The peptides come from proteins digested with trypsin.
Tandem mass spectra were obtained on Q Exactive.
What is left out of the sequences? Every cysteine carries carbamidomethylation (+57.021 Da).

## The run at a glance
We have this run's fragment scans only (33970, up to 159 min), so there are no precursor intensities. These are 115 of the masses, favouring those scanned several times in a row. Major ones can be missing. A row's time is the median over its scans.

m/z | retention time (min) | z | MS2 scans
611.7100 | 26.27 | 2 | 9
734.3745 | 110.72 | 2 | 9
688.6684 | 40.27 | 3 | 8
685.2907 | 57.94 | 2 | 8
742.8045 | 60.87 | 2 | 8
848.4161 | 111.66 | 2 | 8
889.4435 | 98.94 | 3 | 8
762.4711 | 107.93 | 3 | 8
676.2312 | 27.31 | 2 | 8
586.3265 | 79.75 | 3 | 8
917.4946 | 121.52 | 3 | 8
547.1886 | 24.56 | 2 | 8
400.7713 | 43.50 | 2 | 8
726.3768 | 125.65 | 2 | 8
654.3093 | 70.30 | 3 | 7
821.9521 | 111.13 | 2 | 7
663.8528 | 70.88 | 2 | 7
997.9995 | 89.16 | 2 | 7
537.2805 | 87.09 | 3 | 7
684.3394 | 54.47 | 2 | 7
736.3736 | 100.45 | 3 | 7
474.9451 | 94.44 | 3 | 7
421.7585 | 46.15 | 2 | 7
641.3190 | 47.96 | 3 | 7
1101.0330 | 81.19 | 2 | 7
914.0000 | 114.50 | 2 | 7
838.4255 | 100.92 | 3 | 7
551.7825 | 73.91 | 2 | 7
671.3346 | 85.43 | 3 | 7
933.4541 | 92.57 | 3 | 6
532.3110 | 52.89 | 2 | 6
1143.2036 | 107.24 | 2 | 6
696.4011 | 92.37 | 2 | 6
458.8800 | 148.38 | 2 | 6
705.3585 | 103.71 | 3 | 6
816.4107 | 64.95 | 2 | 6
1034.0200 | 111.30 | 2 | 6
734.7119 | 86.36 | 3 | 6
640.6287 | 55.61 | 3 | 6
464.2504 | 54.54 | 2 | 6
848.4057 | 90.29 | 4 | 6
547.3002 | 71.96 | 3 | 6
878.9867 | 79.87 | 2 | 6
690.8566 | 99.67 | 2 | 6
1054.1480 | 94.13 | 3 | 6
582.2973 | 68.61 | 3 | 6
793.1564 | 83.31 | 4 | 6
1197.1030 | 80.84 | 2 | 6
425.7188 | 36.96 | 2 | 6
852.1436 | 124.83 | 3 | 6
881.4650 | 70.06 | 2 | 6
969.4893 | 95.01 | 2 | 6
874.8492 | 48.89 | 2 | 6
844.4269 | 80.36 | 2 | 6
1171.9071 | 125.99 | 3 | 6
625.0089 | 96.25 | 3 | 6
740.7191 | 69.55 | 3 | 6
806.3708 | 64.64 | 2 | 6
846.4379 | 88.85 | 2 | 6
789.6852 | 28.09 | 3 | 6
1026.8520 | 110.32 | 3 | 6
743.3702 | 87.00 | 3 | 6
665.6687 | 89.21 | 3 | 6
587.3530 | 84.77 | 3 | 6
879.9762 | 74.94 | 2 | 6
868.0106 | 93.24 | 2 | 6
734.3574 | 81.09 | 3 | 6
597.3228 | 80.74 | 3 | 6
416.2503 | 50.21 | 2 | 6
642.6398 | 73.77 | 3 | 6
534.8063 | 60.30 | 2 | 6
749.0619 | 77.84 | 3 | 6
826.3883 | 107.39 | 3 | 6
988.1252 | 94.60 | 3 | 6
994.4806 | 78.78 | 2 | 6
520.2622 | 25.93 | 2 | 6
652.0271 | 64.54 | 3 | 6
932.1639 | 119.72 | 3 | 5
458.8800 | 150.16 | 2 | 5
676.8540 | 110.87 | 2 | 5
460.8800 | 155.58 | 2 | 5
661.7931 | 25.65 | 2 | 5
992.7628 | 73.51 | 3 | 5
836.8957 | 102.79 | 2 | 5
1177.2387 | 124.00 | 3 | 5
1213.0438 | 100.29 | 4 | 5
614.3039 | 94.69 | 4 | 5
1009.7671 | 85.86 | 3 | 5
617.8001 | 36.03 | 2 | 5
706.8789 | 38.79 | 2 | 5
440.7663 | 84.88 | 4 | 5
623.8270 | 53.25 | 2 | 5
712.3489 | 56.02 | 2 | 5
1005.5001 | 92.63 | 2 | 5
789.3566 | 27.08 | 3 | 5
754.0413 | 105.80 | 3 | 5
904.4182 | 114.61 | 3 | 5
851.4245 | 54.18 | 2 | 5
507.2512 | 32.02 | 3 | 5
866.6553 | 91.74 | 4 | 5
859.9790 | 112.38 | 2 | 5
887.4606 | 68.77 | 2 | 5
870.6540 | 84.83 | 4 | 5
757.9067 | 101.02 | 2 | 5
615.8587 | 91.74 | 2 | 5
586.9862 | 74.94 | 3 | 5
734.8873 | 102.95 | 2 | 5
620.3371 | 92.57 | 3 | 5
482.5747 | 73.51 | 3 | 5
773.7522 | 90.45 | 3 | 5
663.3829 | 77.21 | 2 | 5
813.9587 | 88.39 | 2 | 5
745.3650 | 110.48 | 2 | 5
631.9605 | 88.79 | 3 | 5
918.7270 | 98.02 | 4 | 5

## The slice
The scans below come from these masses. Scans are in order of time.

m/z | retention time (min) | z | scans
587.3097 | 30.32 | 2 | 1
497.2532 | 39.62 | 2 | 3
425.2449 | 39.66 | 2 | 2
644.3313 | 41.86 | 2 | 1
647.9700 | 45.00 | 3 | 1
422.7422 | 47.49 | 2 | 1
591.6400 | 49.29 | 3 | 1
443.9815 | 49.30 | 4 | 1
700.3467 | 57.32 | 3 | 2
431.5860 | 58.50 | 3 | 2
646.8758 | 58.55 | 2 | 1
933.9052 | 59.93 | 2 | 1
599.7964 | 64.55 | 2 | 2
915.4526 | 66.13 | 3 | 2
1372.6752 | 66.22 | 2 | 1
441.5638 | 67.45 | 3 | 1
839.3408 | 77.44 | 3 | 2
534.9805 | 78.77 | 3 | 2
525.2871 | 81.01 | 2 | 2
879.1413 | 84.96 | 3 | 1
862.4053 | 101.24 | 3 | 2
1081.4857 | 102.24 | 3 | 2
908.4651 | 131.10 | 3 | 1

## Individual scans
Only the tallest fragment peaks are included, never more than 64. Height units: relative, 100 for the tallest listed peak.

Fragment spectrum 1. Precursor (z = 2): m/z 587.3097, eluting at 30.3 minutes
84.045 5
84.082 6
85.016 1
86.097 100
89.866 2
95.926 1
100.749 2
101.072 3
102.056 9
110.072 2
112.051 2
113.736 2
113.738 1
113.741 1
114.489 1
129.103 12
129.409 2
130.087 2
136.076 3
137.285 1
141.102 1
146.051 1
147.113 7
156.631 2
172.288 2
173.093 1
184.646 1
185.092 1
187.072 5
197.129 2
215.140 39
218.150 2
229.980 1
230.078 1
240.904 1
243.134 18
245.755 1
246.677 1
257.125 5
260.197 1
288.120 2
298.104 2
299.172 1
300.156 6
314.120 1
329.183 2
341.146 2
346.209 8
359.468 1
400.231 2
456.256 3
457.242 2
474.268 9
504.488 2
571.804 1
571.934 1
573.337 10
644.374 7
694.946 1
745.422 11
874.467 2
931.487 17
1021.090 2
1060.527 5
Peaks accounted for: 147.113 y1 +K | 218.150 y2 +A | 346.209 y3 +Q | 474.268 y4 +Q | 573.337 y5 +V | 644.374 y6 +A | 745.422 y7 +T | 874.467 y8 +E | 931.487 y9 +G | 1060.527 y10 +E | 243.134 b2 +IE | 300.156 b3 +G | 129.103 y1-H2O | 130.087 y1-NH3 | 329.183 y3-NH3 | 456.256 y4-H2O | 457.242 y4-NH3 | 215.140 a2 | 173.093 internal-TA | 187.072 internal-EG | 257.125 internal-QQ | 288.120 internal-GET | 299.172 internal-AVQ | 84.045 E-H2O immonium | 84.082 K-NH3 immonium | 86.097 L/I immonium | 101.072 Q immonium | 102.056 E immonium
Plausible peptides:
1. IEGETAVQQAK	0.99

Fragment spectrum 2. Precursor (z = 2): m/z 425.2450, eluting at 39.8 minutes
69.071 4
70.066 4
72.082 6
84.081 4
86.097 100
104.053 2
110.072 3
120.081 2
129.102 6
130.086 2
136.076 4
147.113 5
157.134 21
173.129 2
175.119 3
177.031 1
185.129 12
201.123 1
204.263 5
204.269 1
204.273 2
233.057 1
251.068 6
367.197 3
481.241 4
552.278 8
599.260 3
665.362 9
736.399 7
Peaks accounted for: 147.113 y1 +K | 367.197 y3 +GY | 481.241 y4 +N | 552.278 y5 +A | 665.362 y6 +I | 736.399 y7 +A | 185.129 b2 +IA | 129.102 y1-H2O | 130.086 y1-NH3 | 157.134 a2 | 84.081 K-NH3 immonium | 86.097 L/I immonium | 136.076 Y immonium
Plausible peptides:
1. IAIANGYK	0.70
2. IALANGYK	0.30
I/L variants: identical fragment masses.

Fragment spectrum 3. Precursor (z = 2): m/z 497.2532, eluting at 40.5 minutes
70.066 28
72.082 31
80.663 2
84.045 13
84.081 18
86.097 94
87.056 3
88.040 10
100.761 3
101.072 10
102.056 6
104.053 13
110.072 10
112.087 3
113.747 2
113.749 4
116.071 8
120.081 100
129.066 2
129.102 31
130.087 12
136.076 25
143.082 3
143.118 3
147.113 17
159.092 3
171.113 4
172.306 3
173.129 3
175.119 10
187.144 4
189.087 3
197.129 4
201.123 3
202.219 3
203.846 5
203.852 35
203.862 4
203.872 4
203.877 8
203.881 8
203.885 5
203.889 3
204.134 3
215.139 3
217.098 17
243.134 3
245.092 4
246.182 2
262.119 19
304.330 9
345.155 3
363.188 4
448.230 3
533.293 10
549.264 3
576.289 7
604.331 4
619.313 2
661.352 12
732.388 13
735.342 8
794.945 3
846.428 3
Peaks accounted for: 147.113 y1 +K | 363.188 y3 +TD | 533.293 y5 +GL | 604.331 y6 +A | 661.352 y7 +G | 732.388 y8 +A | 846.428 y9 +N | 262.119 b2 +FN | 129.102 y1-H2O | 130.087 y1-NH3 | 245.092 b2-NH3 | 101.072 internal-AG-CO | 129.066 internal-AG | 143.118 internal-GL-CO | 171.113 internal-GL | 187.144 internal-LT-CO | 197.129 internal-LT-H2O | 215.139 internal-LT | 84.081 K-NH3 immonium | 86.097 L/I immonium | 87.056 N immonium | 88.040 D immonium | 120.081 F immonium
Plausible peptides:
1. FNAGAGLTDK	0.99

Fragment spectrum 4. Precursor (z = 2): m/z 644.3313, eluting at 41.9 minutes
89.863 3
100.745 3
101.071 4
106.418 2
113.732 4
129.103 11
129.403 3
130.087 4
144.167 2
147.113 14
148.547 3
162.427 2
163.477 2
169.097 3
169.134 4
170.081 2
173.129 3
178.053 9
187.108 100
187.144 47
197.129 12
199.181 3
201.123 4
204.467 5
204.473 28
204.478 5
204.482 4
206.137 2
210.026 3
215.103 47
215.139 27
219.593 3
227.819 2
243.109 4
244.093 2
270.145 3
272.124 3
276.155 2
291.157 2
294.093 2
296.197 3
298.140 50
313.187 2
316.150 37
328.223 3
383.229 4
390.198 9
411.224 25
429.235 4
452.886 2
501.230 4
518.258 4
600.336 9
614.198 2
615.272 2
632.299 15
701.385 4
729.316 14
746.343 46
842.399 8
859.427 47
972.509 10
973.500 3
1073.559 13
Peaks accounted for: 147.113 y1 +K | 276.155 y2 +E | 390.198 y3 +N | 518.258 y4 +Q | 632.299 y5 +N | 746.343 y6 +N | 859.427 y7 +I | 972.509 y8 +L | 1073.559 y9 +T | 215.103 b2 +DV | 316.150 b3 +T | 429.235 b4 +L | 129.103 y1-H2O | 130.087 y1-NH3 | 501.230 y4-NH3 | 615.272 y5-NH3 | 729.316 y6-NH3 | 842.399 y7-NH3 | 298.140 b3-H2O | 411.224 b4-H2O | 187.108 a2 | 173.129 internal-VT-CO | 187.144 internal-TL-CO | 197.129 internal-TL-H2O | 201.123 internal-VT | 215.139 internal-TL | 243.109 internal-NQ | 244.093 internal-NE | 328.223 internal-TLI | 101.071 Q immonium
Plausible peptides:
1. DVTLINNQNEK	0.99

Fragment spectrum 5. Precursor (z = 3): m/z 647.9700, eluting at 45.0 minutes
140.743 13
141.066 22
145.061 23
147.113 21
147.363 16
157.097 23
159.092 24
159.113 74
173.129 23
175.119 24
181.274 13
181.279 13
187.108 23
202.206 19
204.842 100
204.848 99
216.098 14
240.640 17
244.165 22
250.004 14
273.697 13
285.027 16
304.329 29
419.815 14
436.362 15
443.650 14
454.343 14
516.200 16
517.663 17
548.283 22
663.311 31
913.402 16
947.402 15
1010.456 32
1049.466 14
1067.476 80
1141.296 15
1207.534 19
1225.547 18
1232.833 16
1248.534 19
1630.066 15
Peaks accounted for: 147.113 y1 +K | 548.283 y4 +HTY | 663.311 y5 +D | 913.402 y7 +SY | 1010.456 y8 +P | 1067.476 y9 +G | 1225.547 y11 +GT | 145.061 b2 +GS | 1049.466 y9-H2O | 1207.534 y11-H2O | 216.098 internal-GTG
Plausible peptides:
1. GSGNTISVGTGPSYDHTYK at M+1	0.75
2. GSGN[+0.9840]TISVGTGPSYDHTYK	0.15
Either deamidation, or the instrument picked a heavier isotope.

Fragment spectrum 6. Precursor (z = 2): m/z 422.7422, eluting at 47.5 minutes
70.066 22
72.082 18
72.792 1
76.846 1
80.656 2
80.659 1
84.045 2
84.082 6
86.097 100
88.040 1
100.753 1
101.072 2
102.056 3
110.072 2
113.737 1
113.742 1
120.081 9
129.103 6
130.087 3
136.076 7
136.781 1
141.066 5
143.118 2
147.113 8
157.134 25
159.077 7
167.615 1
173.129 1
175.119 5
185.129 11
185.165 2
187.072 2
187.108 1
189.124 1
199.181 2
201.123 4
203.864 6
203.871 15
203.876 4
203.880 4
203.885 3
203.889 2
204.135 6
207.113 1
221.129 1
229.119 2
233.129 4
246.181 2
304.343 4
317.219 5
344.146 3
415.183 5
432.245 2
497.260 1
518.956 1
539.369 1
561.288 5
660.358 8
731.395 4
Peaks accounted for: 147.113 y1 +K | 204.135 y2 +G | 317.219 y3 +L | 432.245 y4 +D | 561.288 y5 +E | 660.358 y6 +V | 731.395 y7 +A | 185.129 b2 +LA | 129.103 y1-H2O | 130.087 y1-NH3 | 187.108 y2-NH3 | 157.134 a2 | 201.123 internal-VE-CO | 229.119 internal-VE | 344.146 internal-VED | 415.183 internal-AVED | 72.082 V immonium | 84.045 E-H2O immonium | 84.082 K-NH3 immonium | 86.097 L/I immonium | 88.040 D immonium | 102.056 E immonium
Plausible peptides:
1. LAVEDLGK	0.99

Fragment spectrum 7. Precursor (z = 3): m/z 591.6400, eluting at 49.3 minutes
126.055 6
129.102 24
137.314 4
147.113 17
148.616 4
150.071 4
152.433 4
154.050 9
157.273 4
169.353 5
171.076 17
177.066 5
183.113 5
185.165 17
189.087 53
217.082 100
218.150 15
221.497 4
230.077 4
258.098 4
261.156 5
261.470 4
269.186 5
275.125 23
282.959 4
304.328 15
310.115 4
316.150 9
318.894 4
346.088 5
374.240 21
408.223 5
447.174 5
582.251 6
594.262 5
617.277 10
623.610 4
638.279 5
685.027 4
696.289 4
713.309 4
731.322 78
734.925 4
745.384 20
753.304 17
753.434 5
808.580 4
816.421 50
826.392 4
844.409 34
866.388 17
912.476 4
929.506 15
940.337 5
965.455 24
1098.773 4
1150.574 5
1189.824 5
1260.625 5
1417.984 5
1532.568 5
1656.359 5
Peaks accounted for: 147.113 y1 +K | 218.150 y2 +A | 374.240 y4 +GV | 745.384 y7 +NEQ | 816.421 y8 +A | 929.506 y9 +I | 275.125 b2 +HH | 447.174 b4 +GD | 617.277 b6 +LG | 731.322 b7 +N | 844.409 b8 +I | 129.102 y1-H2O | 912.476 y9-NH3 | 713.309 b7-H2O | 826.392 b8-H2O | 310.115 internal-HGD
Plausible peptides:
1. HHGDLGNIIANEQGVAK	0.99

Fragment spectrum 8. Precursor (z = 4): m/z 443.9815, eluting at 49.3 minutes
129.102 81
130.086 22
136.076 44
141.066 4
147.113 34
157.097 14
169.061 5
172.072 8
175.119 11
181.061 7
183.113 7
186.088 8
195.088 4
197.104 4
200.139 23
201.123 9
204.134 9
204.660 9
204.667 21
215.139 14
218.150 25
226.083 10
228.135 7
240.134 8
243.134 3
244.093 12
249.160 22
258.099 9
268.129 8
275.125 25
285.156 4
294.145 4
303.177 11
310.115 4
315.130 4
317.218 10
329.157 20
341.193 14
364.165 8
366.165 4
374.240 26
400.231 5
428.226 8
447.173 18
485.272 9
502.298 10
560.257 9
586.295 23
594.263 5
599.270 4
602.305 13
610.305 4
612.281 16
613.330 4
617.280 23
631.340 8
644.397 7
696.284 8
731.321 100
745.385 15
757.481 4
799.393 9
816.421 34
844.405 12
The same neutral mass as scan 7, at another charge and at about the same time. Recurring here: that scan's b6, b7, b8, y1, y2, y4, y7 and y8.
Peaks accounted for: 147.113 y1 +K | 218.150 y2 +A | 317.218 y3 +V | 374.240 y4 +G | 502.298 y5 +Q | 631.340 y6 +E | 745.385 y7 +N | 816.421 y8 +A | 275.125 b2 +HH | 447.173 b4 +GD | 560.257 b5 +L | 617.280 b6 +G | 731.321 b7 +N | 366.165 b7^2+ | 844.405 b8 +I | 129.102 y1-H2O | 130.086 y1-NH3 | 200.139 y2-H2O | 201.123 y2-NH3 | 485.272 y5-NH3 | 613.330 y6-H2O | 799.393 y8-NH3 | 599.270 b6-H2O | 157.097 internal-GV | 172.072 internal-GN | 186.088 internal-AN | 195.088 internal-HG | 226.083 internal-NE-H2O | 228.135 internal-NI | 244.093 internal-NE | 285.156 internal-LGN | 310.115 internal-HGD | 315.130 internal-ANE
Plausible peptides:
1. HHGDLGNIIANEQGVAK	0.99

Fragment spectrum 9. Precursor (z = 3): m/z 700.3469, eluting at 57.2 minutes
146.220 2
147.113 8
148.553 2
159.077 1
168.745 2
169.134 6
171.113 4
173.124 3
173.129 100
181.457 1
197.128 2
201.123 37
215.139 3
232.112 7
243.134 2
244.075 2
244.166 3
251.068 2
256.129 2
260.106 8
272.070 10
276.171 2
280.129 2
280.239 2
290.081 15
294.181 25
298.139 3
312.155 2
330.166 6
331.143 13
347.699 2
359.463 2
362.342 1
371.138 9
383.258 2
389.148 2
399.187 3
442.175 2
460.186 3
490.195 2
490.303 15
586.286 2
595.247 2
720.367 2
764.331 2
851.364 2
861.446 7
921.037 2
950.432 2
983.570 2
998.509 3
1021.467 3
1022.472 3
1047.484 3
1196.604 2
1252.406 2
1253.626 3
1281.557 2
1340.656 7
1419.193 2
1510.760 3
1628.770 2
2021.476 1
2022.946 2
Peaks accounted for: 147.113 y1 +K | 294.181 y2 +F | 197.128 y3^2+ +V | 490.303 y4 +P | 861.446 y7 +DQQ | 998.509 y8 +H | 1196.604 y10 +PT | 1253.626 y11 +G | 1340.656 y12 +S | 720.367 y13^2+ +V | 1510.760 y14 +A | 201.123 b2 +SL | 330.166 b3 +E | 490.195 b4 +C | 276.171 y2-H2O | 312.155 b3-H2O | 173.129 a2 | 171.113 internal-VA | 215.139 internal-LE-CO | 232.112 internal-CV-CO | 243.134 internal-LE | 256.129 internal-GPT | 260.106 internal-CV | 272.070 internal-EC-H2O | 290.081 internal-EC | 331.143 internal-CVA | 371.138 internal-ECV-H2O | 389.148 internal-ECV | 460.186 internal-ECVA
Plausible peptides:
1. SLECVAVSGPTHDQQPVFK	0.99

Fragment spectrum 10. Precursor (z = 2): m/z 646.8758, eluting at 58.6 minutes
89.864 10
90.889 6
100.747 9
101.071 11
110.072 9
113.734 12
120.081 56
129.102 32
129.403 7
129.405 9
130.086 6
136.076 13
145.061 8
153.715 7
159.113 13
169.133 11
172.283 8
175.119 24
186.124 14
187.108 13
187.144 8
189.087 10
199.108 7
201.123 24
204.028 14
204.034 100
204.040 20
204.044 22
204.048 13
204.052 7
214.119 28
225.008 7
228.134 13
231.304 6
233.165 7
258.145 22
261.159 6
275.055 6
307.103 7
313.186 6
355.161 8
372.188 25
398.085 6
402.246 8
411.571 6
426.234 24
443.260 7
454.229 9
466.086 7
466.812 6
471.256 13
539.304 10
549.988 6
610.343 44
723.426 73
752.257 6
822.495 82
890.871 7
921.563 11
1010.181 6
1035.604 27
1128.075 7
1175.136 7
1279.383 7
Peaks accounted for: 175.119 y1 +R | 402.246 y3 +NL | 539.304 y4 +H | 610.343 y5 +A | 723.426 y6 +L | 822.495 y7 +V | 921.563 y8 +V | 1035.604 y9 +N | 145.061 b2 +SG | 258.145 b3 +I | 372.188 b4 +N | 471.256 b5 +V | 355.161 b4-NH3 | 454.229 b5-NH3 | 443.260 a5 | 313.186 internal-NVV | 110.072 H immonium
Plausible peptides:
1. SGINVVLAHNLR	0.99

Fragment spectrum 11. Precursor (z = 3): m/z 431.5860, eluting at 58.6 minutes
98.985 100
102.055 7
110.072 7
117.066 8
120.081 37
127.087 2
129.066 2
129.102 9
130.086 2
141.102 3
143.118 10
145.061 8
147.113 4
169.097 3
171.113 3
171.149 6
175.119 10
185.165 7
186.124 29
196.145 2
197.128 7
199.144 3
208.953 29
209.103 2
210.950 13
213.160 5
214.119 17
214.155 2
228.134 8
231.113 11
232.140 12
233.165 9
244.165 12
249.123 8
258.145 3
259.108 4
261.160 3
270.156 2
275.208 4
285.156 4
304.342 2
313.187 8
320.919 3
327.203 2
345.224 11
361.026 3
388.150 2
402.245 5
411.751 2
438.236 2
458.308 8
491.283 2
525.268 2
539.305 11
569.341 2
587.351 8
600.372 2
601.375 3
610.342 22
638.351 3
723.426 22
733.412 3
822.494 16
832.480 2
Same neutral mass as scan 10, at another charge and at about the same time. Shared peaks include that scan's b2, b3, y1, y3, y4, y5, y6 and y7.
Peaks accounted for: 175.119 y1 +R | 402.245 y3 +NL | 539.305 y4 +H | 270.156 y4^2+ | 610.342 y5 +A | 723.426 y6 +L | 822.494 y7 +V | 411.751 y7^2+ | 145.061 b2 +SG | 258.145 b3 +I | 117.066 a2 | 285.156 internal-GIN | 313.187 internal-NVV | 327.203 internal-INV | 110.072 H immonium
Plausible peptides:
1. SGINVVLAHNLR	0.99

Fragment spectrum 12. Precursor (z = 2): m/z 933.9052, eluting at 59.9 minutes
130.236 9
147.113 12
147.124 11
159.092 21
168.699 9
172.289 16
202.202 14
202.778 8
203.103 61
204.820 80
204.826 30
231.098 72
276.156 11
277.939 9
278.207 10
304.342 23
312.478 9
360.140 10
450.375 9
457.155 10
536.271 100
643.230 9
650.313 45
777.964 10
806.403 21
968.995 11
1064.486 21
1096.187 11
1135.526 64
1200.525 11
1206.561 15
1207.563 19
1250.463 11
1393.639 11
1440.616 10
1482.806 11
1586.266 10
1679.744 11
Peaks accounted for: 147.113 y1 +K | 276.156 y2 +E | 536.271 y4 +PY | 650.313 y5 +N | 806.403 y7 +GV | 1064.486 y9 +EE | 1135.526 y10 +A | 1206.561 y11 +A | 231.098 b2 +TE | 360.140 b3 +E | 457.155 b4-H2O | 643.230 b5-H2O | 203.103 a2 | 159.092 W immonium | 1207.563 y11 isotope
Plausible peptides:
1. TEEDWAAEEGVNPYEK	0.99

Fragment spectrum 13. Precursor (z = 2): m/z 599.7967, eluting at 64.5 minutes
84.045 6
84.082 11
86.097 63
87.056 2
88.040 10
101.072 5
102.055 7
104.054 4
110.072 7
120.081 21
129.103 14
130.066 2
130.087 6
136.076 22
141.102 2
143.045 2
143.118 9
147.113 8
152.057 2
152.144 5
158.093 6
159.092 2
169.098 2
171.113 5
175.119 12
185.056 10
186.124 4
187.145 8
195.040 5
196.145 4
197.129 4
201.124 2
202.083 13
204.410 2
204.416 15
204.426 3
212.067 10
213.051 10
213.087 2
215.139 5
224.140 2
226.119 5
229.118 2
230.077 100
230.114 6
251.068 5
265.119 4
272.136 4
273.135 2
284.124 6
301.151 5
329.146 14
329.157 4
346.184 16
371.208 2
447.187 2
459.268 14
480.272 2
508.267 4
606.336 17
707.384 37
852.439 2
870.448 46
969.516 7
Peaks accounted for: 175.119 y1 +R | 346.184 y3 +GN | 459.268 y4 +I | 606.336 y5 +F | 707.384 y6 +T | 870.448 y7 +Y | 969.516 y8 +V | 230.077 b2 +DN | 329.146 b3 +V | 158.093 y1-NH3 | 272.136 y2-NH3 | 329.157 y3-NH3 | 852.439 y7-H2O | 212.067 b2-H2O | 213.051 b2-NH3 | 88.040 a1 | 202.083 a2 | 301.151 a3 | 143.118 internal-IG-CO | 171.113 internal-IG | 265.119 internal-YT | 86.097 L/I immonium | 87.056 N immonium | 120.081 F immonium | 136.076 Y immonium
Plausible peptides:
1. DNVYTFIGNR	0.99

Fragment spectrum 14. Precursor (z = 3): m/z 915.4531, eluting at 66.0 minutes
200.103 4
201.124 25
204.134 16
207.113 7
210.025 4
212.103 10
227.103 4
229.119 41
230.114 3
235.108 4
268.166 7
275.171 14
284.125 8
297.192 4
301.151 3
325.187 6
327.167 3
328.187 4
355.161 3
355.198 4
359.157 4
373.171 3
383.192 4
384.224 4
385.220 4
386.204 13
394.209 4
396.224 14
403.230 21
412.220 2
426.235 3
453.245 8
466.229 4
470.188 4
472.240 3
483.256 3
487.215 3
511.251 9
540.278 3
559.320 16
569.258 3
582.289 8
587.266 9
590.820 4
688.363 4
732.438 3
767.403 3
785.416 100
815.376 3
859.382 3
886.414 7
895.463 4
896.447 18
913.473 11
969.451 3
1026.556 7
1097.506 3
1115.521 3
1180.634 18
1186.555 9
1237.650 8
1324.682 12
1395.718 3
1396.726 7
Peaks accounted for: 204.134 y2 +GK | 275.171 y3 +A | 403.230 y4 +Q | 559.320 y6 +GV | 688.363 y7 +E | 785.416 y8 +P | 913.473 y9 +Q | 1026.556 y10 +L | 1180.634 y12 +PG | 590.820 y12^2+ | 1237.650 y13 +G | 1324.682 y14 +S | 1395.718 y15 +A | 229.119 b2 +VE | 328.187 b3 +V | 472.240 b5 +GS | 587.266 b6 +D | 815.376 b8 +LD | 886.414 b9 +A | 1115.521 b11 +TQ | 1186.555 b12 +A | 385.220 y4-H2O | 386.204 y4-NH3 | 767.403 y8-H2O | 895.463 y9-H2O | 896.447 y9-NH3 | 569.258 b6-H2O | 969.451 b10-H2O | 1097.506 b11-H2O | 201.124 a2 | 200.103 internal-QA | 207.113 internal-AY-CO | 212.103 internal-GPG | 227.103 internal-PE | 230.114 internal-TQ | 235.108 internal-AY | 268.166 internal-PGL | 284.125 internal-PEG | 301.151 internal-ATQ | 325.187 internal-GPGL | 355.161 internal-QPE | 359.157 internal-VGSD | 373.171 internal-EVGS | 383.192 internal-PEGV | 396.224 internal-PGLQ | 511.251 internal-PEGVQ | 582.289 internal-PEGVQA
Plausible peptides:
1. VEVGSDLDATQAYASGPGLQPEGVQAGK	0.99

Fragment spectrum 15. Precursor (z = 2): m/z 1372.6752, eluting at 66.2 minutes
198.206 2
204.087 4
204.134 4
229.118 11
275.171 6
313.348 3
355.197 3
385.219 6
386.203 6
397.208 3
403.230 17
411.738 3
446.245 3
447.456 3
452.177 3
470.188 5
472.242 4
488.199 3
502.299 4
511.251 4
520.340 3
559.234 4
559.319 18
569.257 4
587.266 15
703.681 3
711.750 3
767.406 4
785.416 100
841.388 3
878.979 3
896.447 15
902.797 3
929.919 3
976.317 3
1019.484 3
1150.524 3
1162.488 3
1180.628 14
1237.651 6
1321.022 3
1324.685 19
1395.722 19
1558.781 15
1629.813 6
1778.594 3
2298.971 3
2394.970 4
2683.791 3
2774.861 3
The same neutral mass as scan 14, in a different charge state and at about the same time. The peaks in common include that scan's y3, y4, y6, y8, y12, y13, y14 and y15.
Peaks accounted for: 204.134 y2 +GK | 275.171 y3 +A | 403.230 y4 +Q | 502.299 y5 +V | 559.319 y6 +G | 785.416 y8 +PE | 1180.628 y12 | 1237.651 y13 +G | 1324.685 y14 +S | 1395.722 y15 +A | 1558.781 y16 +Y | 1629.813 y17 +A | 229.118 b2 +VE | 472.242 b5 +VGS | 587.266 b6 +D | 385.219 y4-H2O | 386.203 y4-NH3 | 767.406 y8-H2O | 896.447 y9-NH3 | 569.257 b6-H2O | 511.251 internal-PEGVQ
Plausible peptides:
1. VEVGSDLDATQAYASGPGLQPEGVQAGK	0.99

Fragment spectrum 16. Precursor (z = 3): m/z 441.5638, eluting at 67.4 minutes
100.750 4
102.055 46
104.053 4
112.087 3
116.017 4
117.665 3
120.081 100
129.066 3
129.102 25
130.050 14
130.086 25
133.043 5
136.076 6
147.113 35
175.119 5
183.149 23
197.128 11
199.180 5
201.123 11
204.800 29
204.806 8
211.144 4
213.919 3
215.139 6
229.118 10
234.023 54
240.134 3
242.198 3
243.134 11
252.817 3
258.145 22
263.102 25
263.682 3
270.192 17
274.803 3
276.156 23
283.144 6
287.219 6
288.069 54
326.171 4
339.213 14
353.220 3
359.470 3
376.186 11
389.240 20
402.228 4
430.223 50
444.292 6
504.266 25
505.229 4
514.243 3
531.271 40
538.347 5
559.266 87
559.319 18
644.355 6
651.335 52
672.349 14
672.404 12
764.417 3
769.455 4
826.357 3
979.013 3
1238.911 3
Peaks accounted for: 147.113 y1 +K | 276.156 y2 +E | 389.240 y3 +L | 504.266 y4 +D | 651.335 y5 +F | 326.171 y5^2+ | 764.417 y6 +I | 270.192 b2 +RL | 430.223 b3 +C | 559.266 b4 +E | 672.349 b5 +I | 129.102 y1-H2O | 130.086 y1-NH3 | 258.145 y2-H2O | 242.198 a2 | 402.228 a3 | 531.271 a4 | 644.355 a5 | 201.123 internal-DL-CO | 215.139 internal-EI-CO | 229.118 internal-DL | 243.134 internal-EI | 263.102 internal-FD | 376.186 internal-IFD | 505.229 internal-EIFD | 102.055 E immonium | 112.087 R-NH3 immonium | 120.081 F immonium | 133.043 C(cam) immonium
Plausible peptides:
1. RLCEIFDLEK	0.99

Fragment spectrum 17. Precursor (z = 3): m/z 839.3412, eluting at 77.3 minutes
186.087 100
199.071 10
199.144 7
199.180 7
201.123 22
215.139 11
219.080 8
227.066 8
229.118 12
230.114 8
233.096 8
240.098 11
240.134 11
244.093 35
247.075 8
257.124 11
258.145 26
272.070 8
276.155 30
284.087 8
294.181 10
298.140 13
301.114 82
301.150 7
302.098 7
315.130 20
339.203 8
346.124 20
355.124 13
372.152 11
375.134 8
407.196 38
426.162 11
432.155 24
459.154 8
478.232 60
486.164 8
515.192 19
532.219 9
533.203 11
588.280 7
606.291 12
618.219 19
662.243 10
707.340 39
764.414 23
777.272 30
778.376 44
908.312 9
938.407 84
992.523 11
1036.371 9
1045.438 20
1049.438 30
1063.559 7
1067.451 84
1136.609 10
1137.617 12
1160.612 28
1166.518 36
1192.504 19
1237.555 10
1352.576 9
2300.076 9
Peaks accounted for: 276.155 y2 +EK | 407.196 y3 +M | 478.232 y4 +A | 606.291 y5 +Q | 707.340 y6 +T | 778.376 y7 +A | 938.407 y8 +C | 1067.451 y9 +E | 1166.518 y10 +V | 1237.555 y11 +A | 1352.576 y12 +D | 186.087 b2 +NA | 301.114 b3 +D | 432.155 b4 +M | 533.203 b5 +T | 662.243 b6 +E | 777.272 b7 +D | 908.312 b8 +M | 1036.371 b9 +Q | 258.145 y2-H2O | 588.280 y5-H2O | 1049.438 y9-H2O | 284.087 b3-NH3 | 515.192 b5-H2O | 201.123 internal-VE-CO | 219.080 internal-DM-CO | 229.118 internal-VE | 230.114 internal-TQ | 233.096 internal-MT | 244.093 internal-QD | 247.075 internal-DM | 257.124 internal-QQ | 301.150 internal-ATQ | 315.130 internal-QDA | 346.124 internal-TED | 372.152 internal-QQD | 375.134 internal-DMQ
Plausible peptides:
1. NADMTEDMQQDAVECATQAMEK	0.99

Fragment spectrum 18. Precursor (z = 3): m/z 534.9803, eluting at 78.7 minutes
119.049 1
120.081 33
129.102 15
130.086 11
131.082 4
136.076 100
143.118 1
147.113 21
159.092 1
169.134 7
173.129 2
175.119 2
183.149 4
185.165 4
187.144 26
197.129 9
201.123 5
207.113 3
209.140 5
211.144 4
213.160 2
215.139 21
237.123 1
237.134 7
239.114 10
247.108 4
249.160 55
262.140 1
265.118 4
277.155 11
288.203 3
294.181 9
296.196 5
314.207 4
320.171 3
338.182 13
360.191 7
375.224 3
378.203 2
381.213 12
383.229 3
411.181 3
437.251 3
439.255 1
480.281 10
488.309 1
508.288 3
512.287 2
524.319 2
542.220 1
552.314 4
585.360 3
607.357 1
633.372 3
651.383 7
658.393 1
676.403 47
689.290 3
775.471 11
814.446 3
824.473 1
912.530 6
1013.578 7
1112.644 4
Peaks accounted for: 147.113 y1 +K | 294.181 y2 +F | 381.213 y3 +S | 480.281 y4 +V | 676.403 y6 +PV | 775.471 y7 +V | 912.530 y8 +H | 1013.578 y9 +T | 1112.644 y10 +V | 277.155 b2 +LY | 378.203 b3 +T | 129.102 y1-H2O | 130.086 y1-NH3 | 658.393 y6-H2O | 360.191 b3-H2O | 249.160 a2 | 169.134 internal-VP-CO | 173.129 internal-VT-CO | 185.165 internal-LV-CO | 187.144 internal-TL-CO | 197.129 internal-VP | 201.123 internal-VT | 209.140 internal-HV-CO | 213.160 internal-LV | 215.139 internal-TL | 237.123 internal-YT-CO | 237.134 internal-HV | 239.114 internal-TH | 247.108 internal-YT-H2O | 265.118 internal-YT | 296.196 internal-VPV | 314.207 internal-TLV | 320.171 internal-VTH-H2O | 338.182 internal-VTH | 383.229 internal-PVVS | 437.251 internal-VTHV | 120.081 F immonium | 136.076 Y immonium
Plausible peptides:
1. LYTLVTHVPVVSFK	0.99
Likely co-fragmented peptide: CLHMFLTDPIIDK, 3+, precursor 534.94. Ions: 262.140 y2 | 375.224 y3 | 411.181 b3 | 488.309 y4 | 542.220 b4 | 585.360 y5 | 689.290 b5

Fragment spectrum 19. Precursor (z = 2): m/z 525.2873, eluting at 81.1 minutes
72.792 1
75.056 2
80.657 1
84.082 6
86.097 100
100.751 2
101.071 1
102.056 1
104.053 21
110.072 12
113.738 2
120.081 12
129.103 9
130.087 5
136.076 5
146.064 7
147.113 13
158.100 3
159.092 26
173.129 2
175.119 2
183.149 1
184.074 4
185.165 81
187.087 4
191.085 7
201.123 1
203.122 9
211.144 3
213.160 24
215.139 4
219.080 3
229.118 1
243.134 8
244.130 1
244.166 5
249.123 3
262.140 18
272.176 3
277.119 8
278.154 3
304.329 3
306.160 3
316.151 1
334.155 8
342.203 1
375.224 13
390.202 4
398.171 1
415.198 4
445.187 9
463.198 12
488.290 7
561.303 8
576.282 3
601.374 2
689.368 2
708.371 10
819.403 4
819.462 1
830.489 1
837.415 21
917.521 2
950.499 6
Peaks accounted for: 147.113 y1 +K | 262.140 y2 +D | 375.224 y3 +I | 561.303 y4 +W | 708.371 y5 +F | 837.415 y6 +E | 950.499 y7 +L | 213.160 b2 +VL | 342.203 b3 +E | 129.103 y1-H2O | 130.087 y1-NH3 | 244.130 y2-H2O | 819.403 y6-H2O | 185.165 a2 | 201.123 internal-ID-CO | 215.139 internal-LE-CO | 229.118 internal-ID | 243.134 internal-LE | 249.123 internal-EF-CO | 277.119 internal-EF | 306.160 internal-FW-CO | 334.155 internal-FW | 390.202 internal-LEF | 415.198 internal-WID | 445.187 internal-EFW-H2O | 463.198 internal-EFW | 576.282 internal-LEFW | 84.082 K-NH3 immonium | 86.097 L/I immonium | 102.056 E immonium | 120.081 F immonium | 159.092 W immonium
Plausible peptides:
1. VLEFWIDK	0.99

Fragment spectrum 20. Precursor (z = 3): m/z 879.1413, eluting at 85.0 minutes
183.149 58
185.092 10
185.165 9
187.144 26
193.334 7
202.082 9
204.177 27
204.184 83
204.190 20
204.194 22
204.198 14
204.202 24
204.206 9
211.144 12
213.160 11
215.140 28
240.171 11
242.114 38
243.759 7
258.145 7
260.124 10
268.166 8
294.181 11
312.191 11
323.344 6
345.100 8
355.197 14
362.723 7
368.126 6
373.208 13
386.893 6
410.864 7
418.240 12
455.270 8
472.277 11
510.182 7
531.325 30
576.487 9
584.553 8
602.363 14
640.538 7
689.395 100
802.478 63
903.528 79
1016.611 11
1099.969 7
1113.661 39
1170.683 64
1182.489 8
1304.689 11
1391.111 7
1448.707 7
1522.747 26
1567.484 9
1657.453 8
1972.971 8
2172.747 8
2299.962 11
Peaks accounted for: 418.240 y4 | 531.325 y5 +I | 602.363 y6 +A | 689.395 y7 +S | 802.478 y8 +L | 903.528 y9 +T | 1016.611 y10 +I | 1113.661 y11 +P | 1170.683 y12 +G | 260.124 b3 +AST | 373.208 b4 +L | 472.277 b5 +V | 1522.747 b15 | 242.114 b3-H2O | 355.197 b4-H2O | 1448.707 b14-NH3 | 183.149 internal-PI-CO | 185.165 internal-LV-CO | 187.144 internal-TL-CO | 202.082 internal-NS | 211.144 internal-PI | 213.160 internal-LV | 215.140 internal-TL | 258.145 internal-SLG | 268.166 internal-LGP | 294.181 internal-PIT-H2O | 312.191 internal-PIT
Plausible peptides:
1. ASTLVIAEHDNNSLGPITLSAITAAR	0.90

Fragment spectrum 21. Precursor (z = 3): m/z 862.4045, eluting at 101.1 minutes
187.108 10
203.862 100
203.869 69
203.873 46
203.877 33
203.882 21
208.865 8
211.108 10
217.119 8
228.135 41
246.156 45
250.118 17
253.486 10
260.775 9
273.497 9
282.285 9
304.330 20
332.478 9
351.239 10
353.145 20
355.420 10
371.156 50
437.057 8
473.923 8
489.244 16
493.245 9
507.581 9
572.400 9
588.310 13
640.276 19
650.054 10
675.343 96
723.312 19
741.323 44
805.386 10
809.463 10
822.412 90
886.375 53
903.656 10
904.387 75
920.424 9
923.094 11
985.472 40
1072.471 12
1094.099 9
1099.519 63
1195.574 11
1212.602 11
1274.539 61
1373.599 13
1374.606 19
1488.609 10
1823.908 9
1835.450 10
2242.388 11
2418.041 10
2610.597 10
Peaks accounted for: 246.156 y2 +AR | 489.244 y4 +NE | 588.310 y5 +V | 675.343 y6 +S | 822.412 y7 +F | 985.472 y8 +Y | 493.245 y8^2+ | 1099.519 y9 +N | 1212.602 y10 +L | 640.276 b5 | 741.323 b6 +T | 904.387 b7 +Y | 1072.471 b9 +PA | 1274.539 b11 +SD | 1373.599 b12 +V | 805.386 y7-NH3 | 1195.574 y10-NH3 | 723.312 b6-H2O | 886.375 b7-H2O | 187.108 internal-SV | 228.135 internal-LN | 371.156 internal-PASD | 1374.606 b12 isotope
Plausible peptides:
1. [+42.0106]-MELSHTYPASDVLNYFSVNEAR	0.99

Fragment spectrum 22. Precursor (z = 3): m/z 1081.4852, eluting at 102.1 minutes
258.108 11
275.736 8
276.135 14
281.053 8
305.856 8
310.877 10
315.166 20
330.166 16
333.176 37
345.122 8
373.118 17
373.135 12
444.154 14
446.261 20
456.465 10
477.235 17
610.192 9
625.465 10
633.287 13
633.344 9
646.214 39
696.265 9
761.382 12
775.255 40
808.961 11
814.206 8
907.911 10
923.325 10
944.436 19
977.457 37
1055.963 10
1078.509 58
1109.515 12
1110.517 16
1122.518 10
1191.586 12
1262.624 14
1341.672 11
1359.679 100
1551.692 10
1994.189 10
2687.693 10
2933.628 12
Peaks accounted for: 333.176 y3 +EGK | 446.261 y4 +L | 761.382 y6 +EW | 977.457 y8 +TD | 1078.509 y9 +T | 1191.586 y10 +L | 1262.624 y11 +A | 1359.679 y12 +P | 330.166 b3 +SEL | 477.235 b4 +F | 1109.515 b9 | 315.166 y3-H2O | 1341.672 y12-H2O | 944.436 b8-H2O | 258.108 internal-QE | 276.135 internal-FQ | 373.118 internal-PDC | 373.135 internal-QED | 444.154 internal-PDCA | 646.214 internal-PDCASD | 1110.517 b9 isotope
Plausible peptides:
1. SELFQEDLFPDCASDEPALTTDEWLEGK	0.90

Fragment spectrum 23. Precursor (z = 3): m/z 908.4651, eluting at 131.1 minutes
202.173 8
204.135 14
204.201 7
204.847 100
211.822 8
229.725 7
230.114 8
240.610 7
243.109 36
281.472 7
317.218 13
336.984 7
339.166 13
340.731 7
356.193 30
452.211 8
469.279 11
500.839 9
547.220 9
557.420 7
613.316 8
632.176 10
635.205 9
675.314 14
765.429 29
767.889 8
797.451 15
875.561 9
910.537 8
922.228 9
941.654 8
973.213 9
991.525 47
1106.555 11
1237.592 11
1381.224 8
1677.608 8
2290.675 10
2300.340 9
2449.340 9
Peaks accounted for: 204.135 y2 +GK | 317.218 y3 +L | 765.429 y7 | 991.525 y9 +PE | 1106.555 y10 +D | 1237.592 y11 +M | 243.109 b2 +NQ | 356.193 b3 +L | 469.279 b4 +L | 797.451 b7 +TNI | 910.537 b8 +L | 339.166 b3-NH3 | 230.114 internal-TQ | 675.314 internal-PEGPFF
Plausible peptides:
1. NQLLTNILEFTQAMDPEGPFFLGK	0.90

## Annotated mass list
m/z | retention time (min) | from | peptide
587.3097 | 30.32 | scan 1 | IEGETAVQQAK
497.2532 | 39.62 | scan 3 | FNAGAGLTDK
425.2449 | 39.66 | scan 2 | IAIANGYK (I or L uncertain)
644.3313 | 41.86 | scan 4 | DVTLINNQNEK
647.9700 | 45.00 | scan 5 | GSGNTISVGTGPSYDHTYK at M+1 (uncertain)
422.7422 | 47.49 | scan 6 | LAVEDLGK
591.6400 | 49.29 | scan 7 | HHGDLGNIIANEQGVAK
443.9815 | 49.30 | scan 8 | HHGDLGNIIANEQGVAK
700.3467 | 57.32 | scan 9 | SLECVAVSGPTHDQQPVFK
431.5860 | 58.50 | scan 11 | SGINVVLAHNLR
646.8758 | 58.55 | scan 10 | SGINVVLAHNLR
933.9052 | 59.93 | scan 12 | TEEDWAAEEGVNPYEK
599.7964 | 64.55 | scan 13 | DNVYTFIGNR
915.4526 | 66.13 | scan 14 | VEVGSDLDATQAYASGPGLQPEGVQAGK
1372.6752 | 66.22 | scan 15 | VEVGSDLDATQAYASGPGLQPEGVQAGK
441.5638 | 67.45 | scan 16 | RLCEIFDLEK
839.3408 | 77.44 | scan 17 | NADMTEDMQQDAVECATQAMEK
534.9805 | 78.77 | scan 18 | LYTLVTHVPVVSFK
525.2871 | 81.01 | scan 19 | VLEFWIDK
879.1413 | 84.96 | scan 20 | ASTLVIAEHDNNSLGPITLSAITAAR
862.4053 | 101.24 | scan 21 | [+42.0106]-MELSHTYPASDVLNYFSVNEAR
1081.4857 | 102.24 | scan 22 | SELFQEDLFPDCASDEPALTTDEWLEGK
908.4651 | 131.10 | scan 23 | NQLLTNILEFTQAMDPEGPFFLGK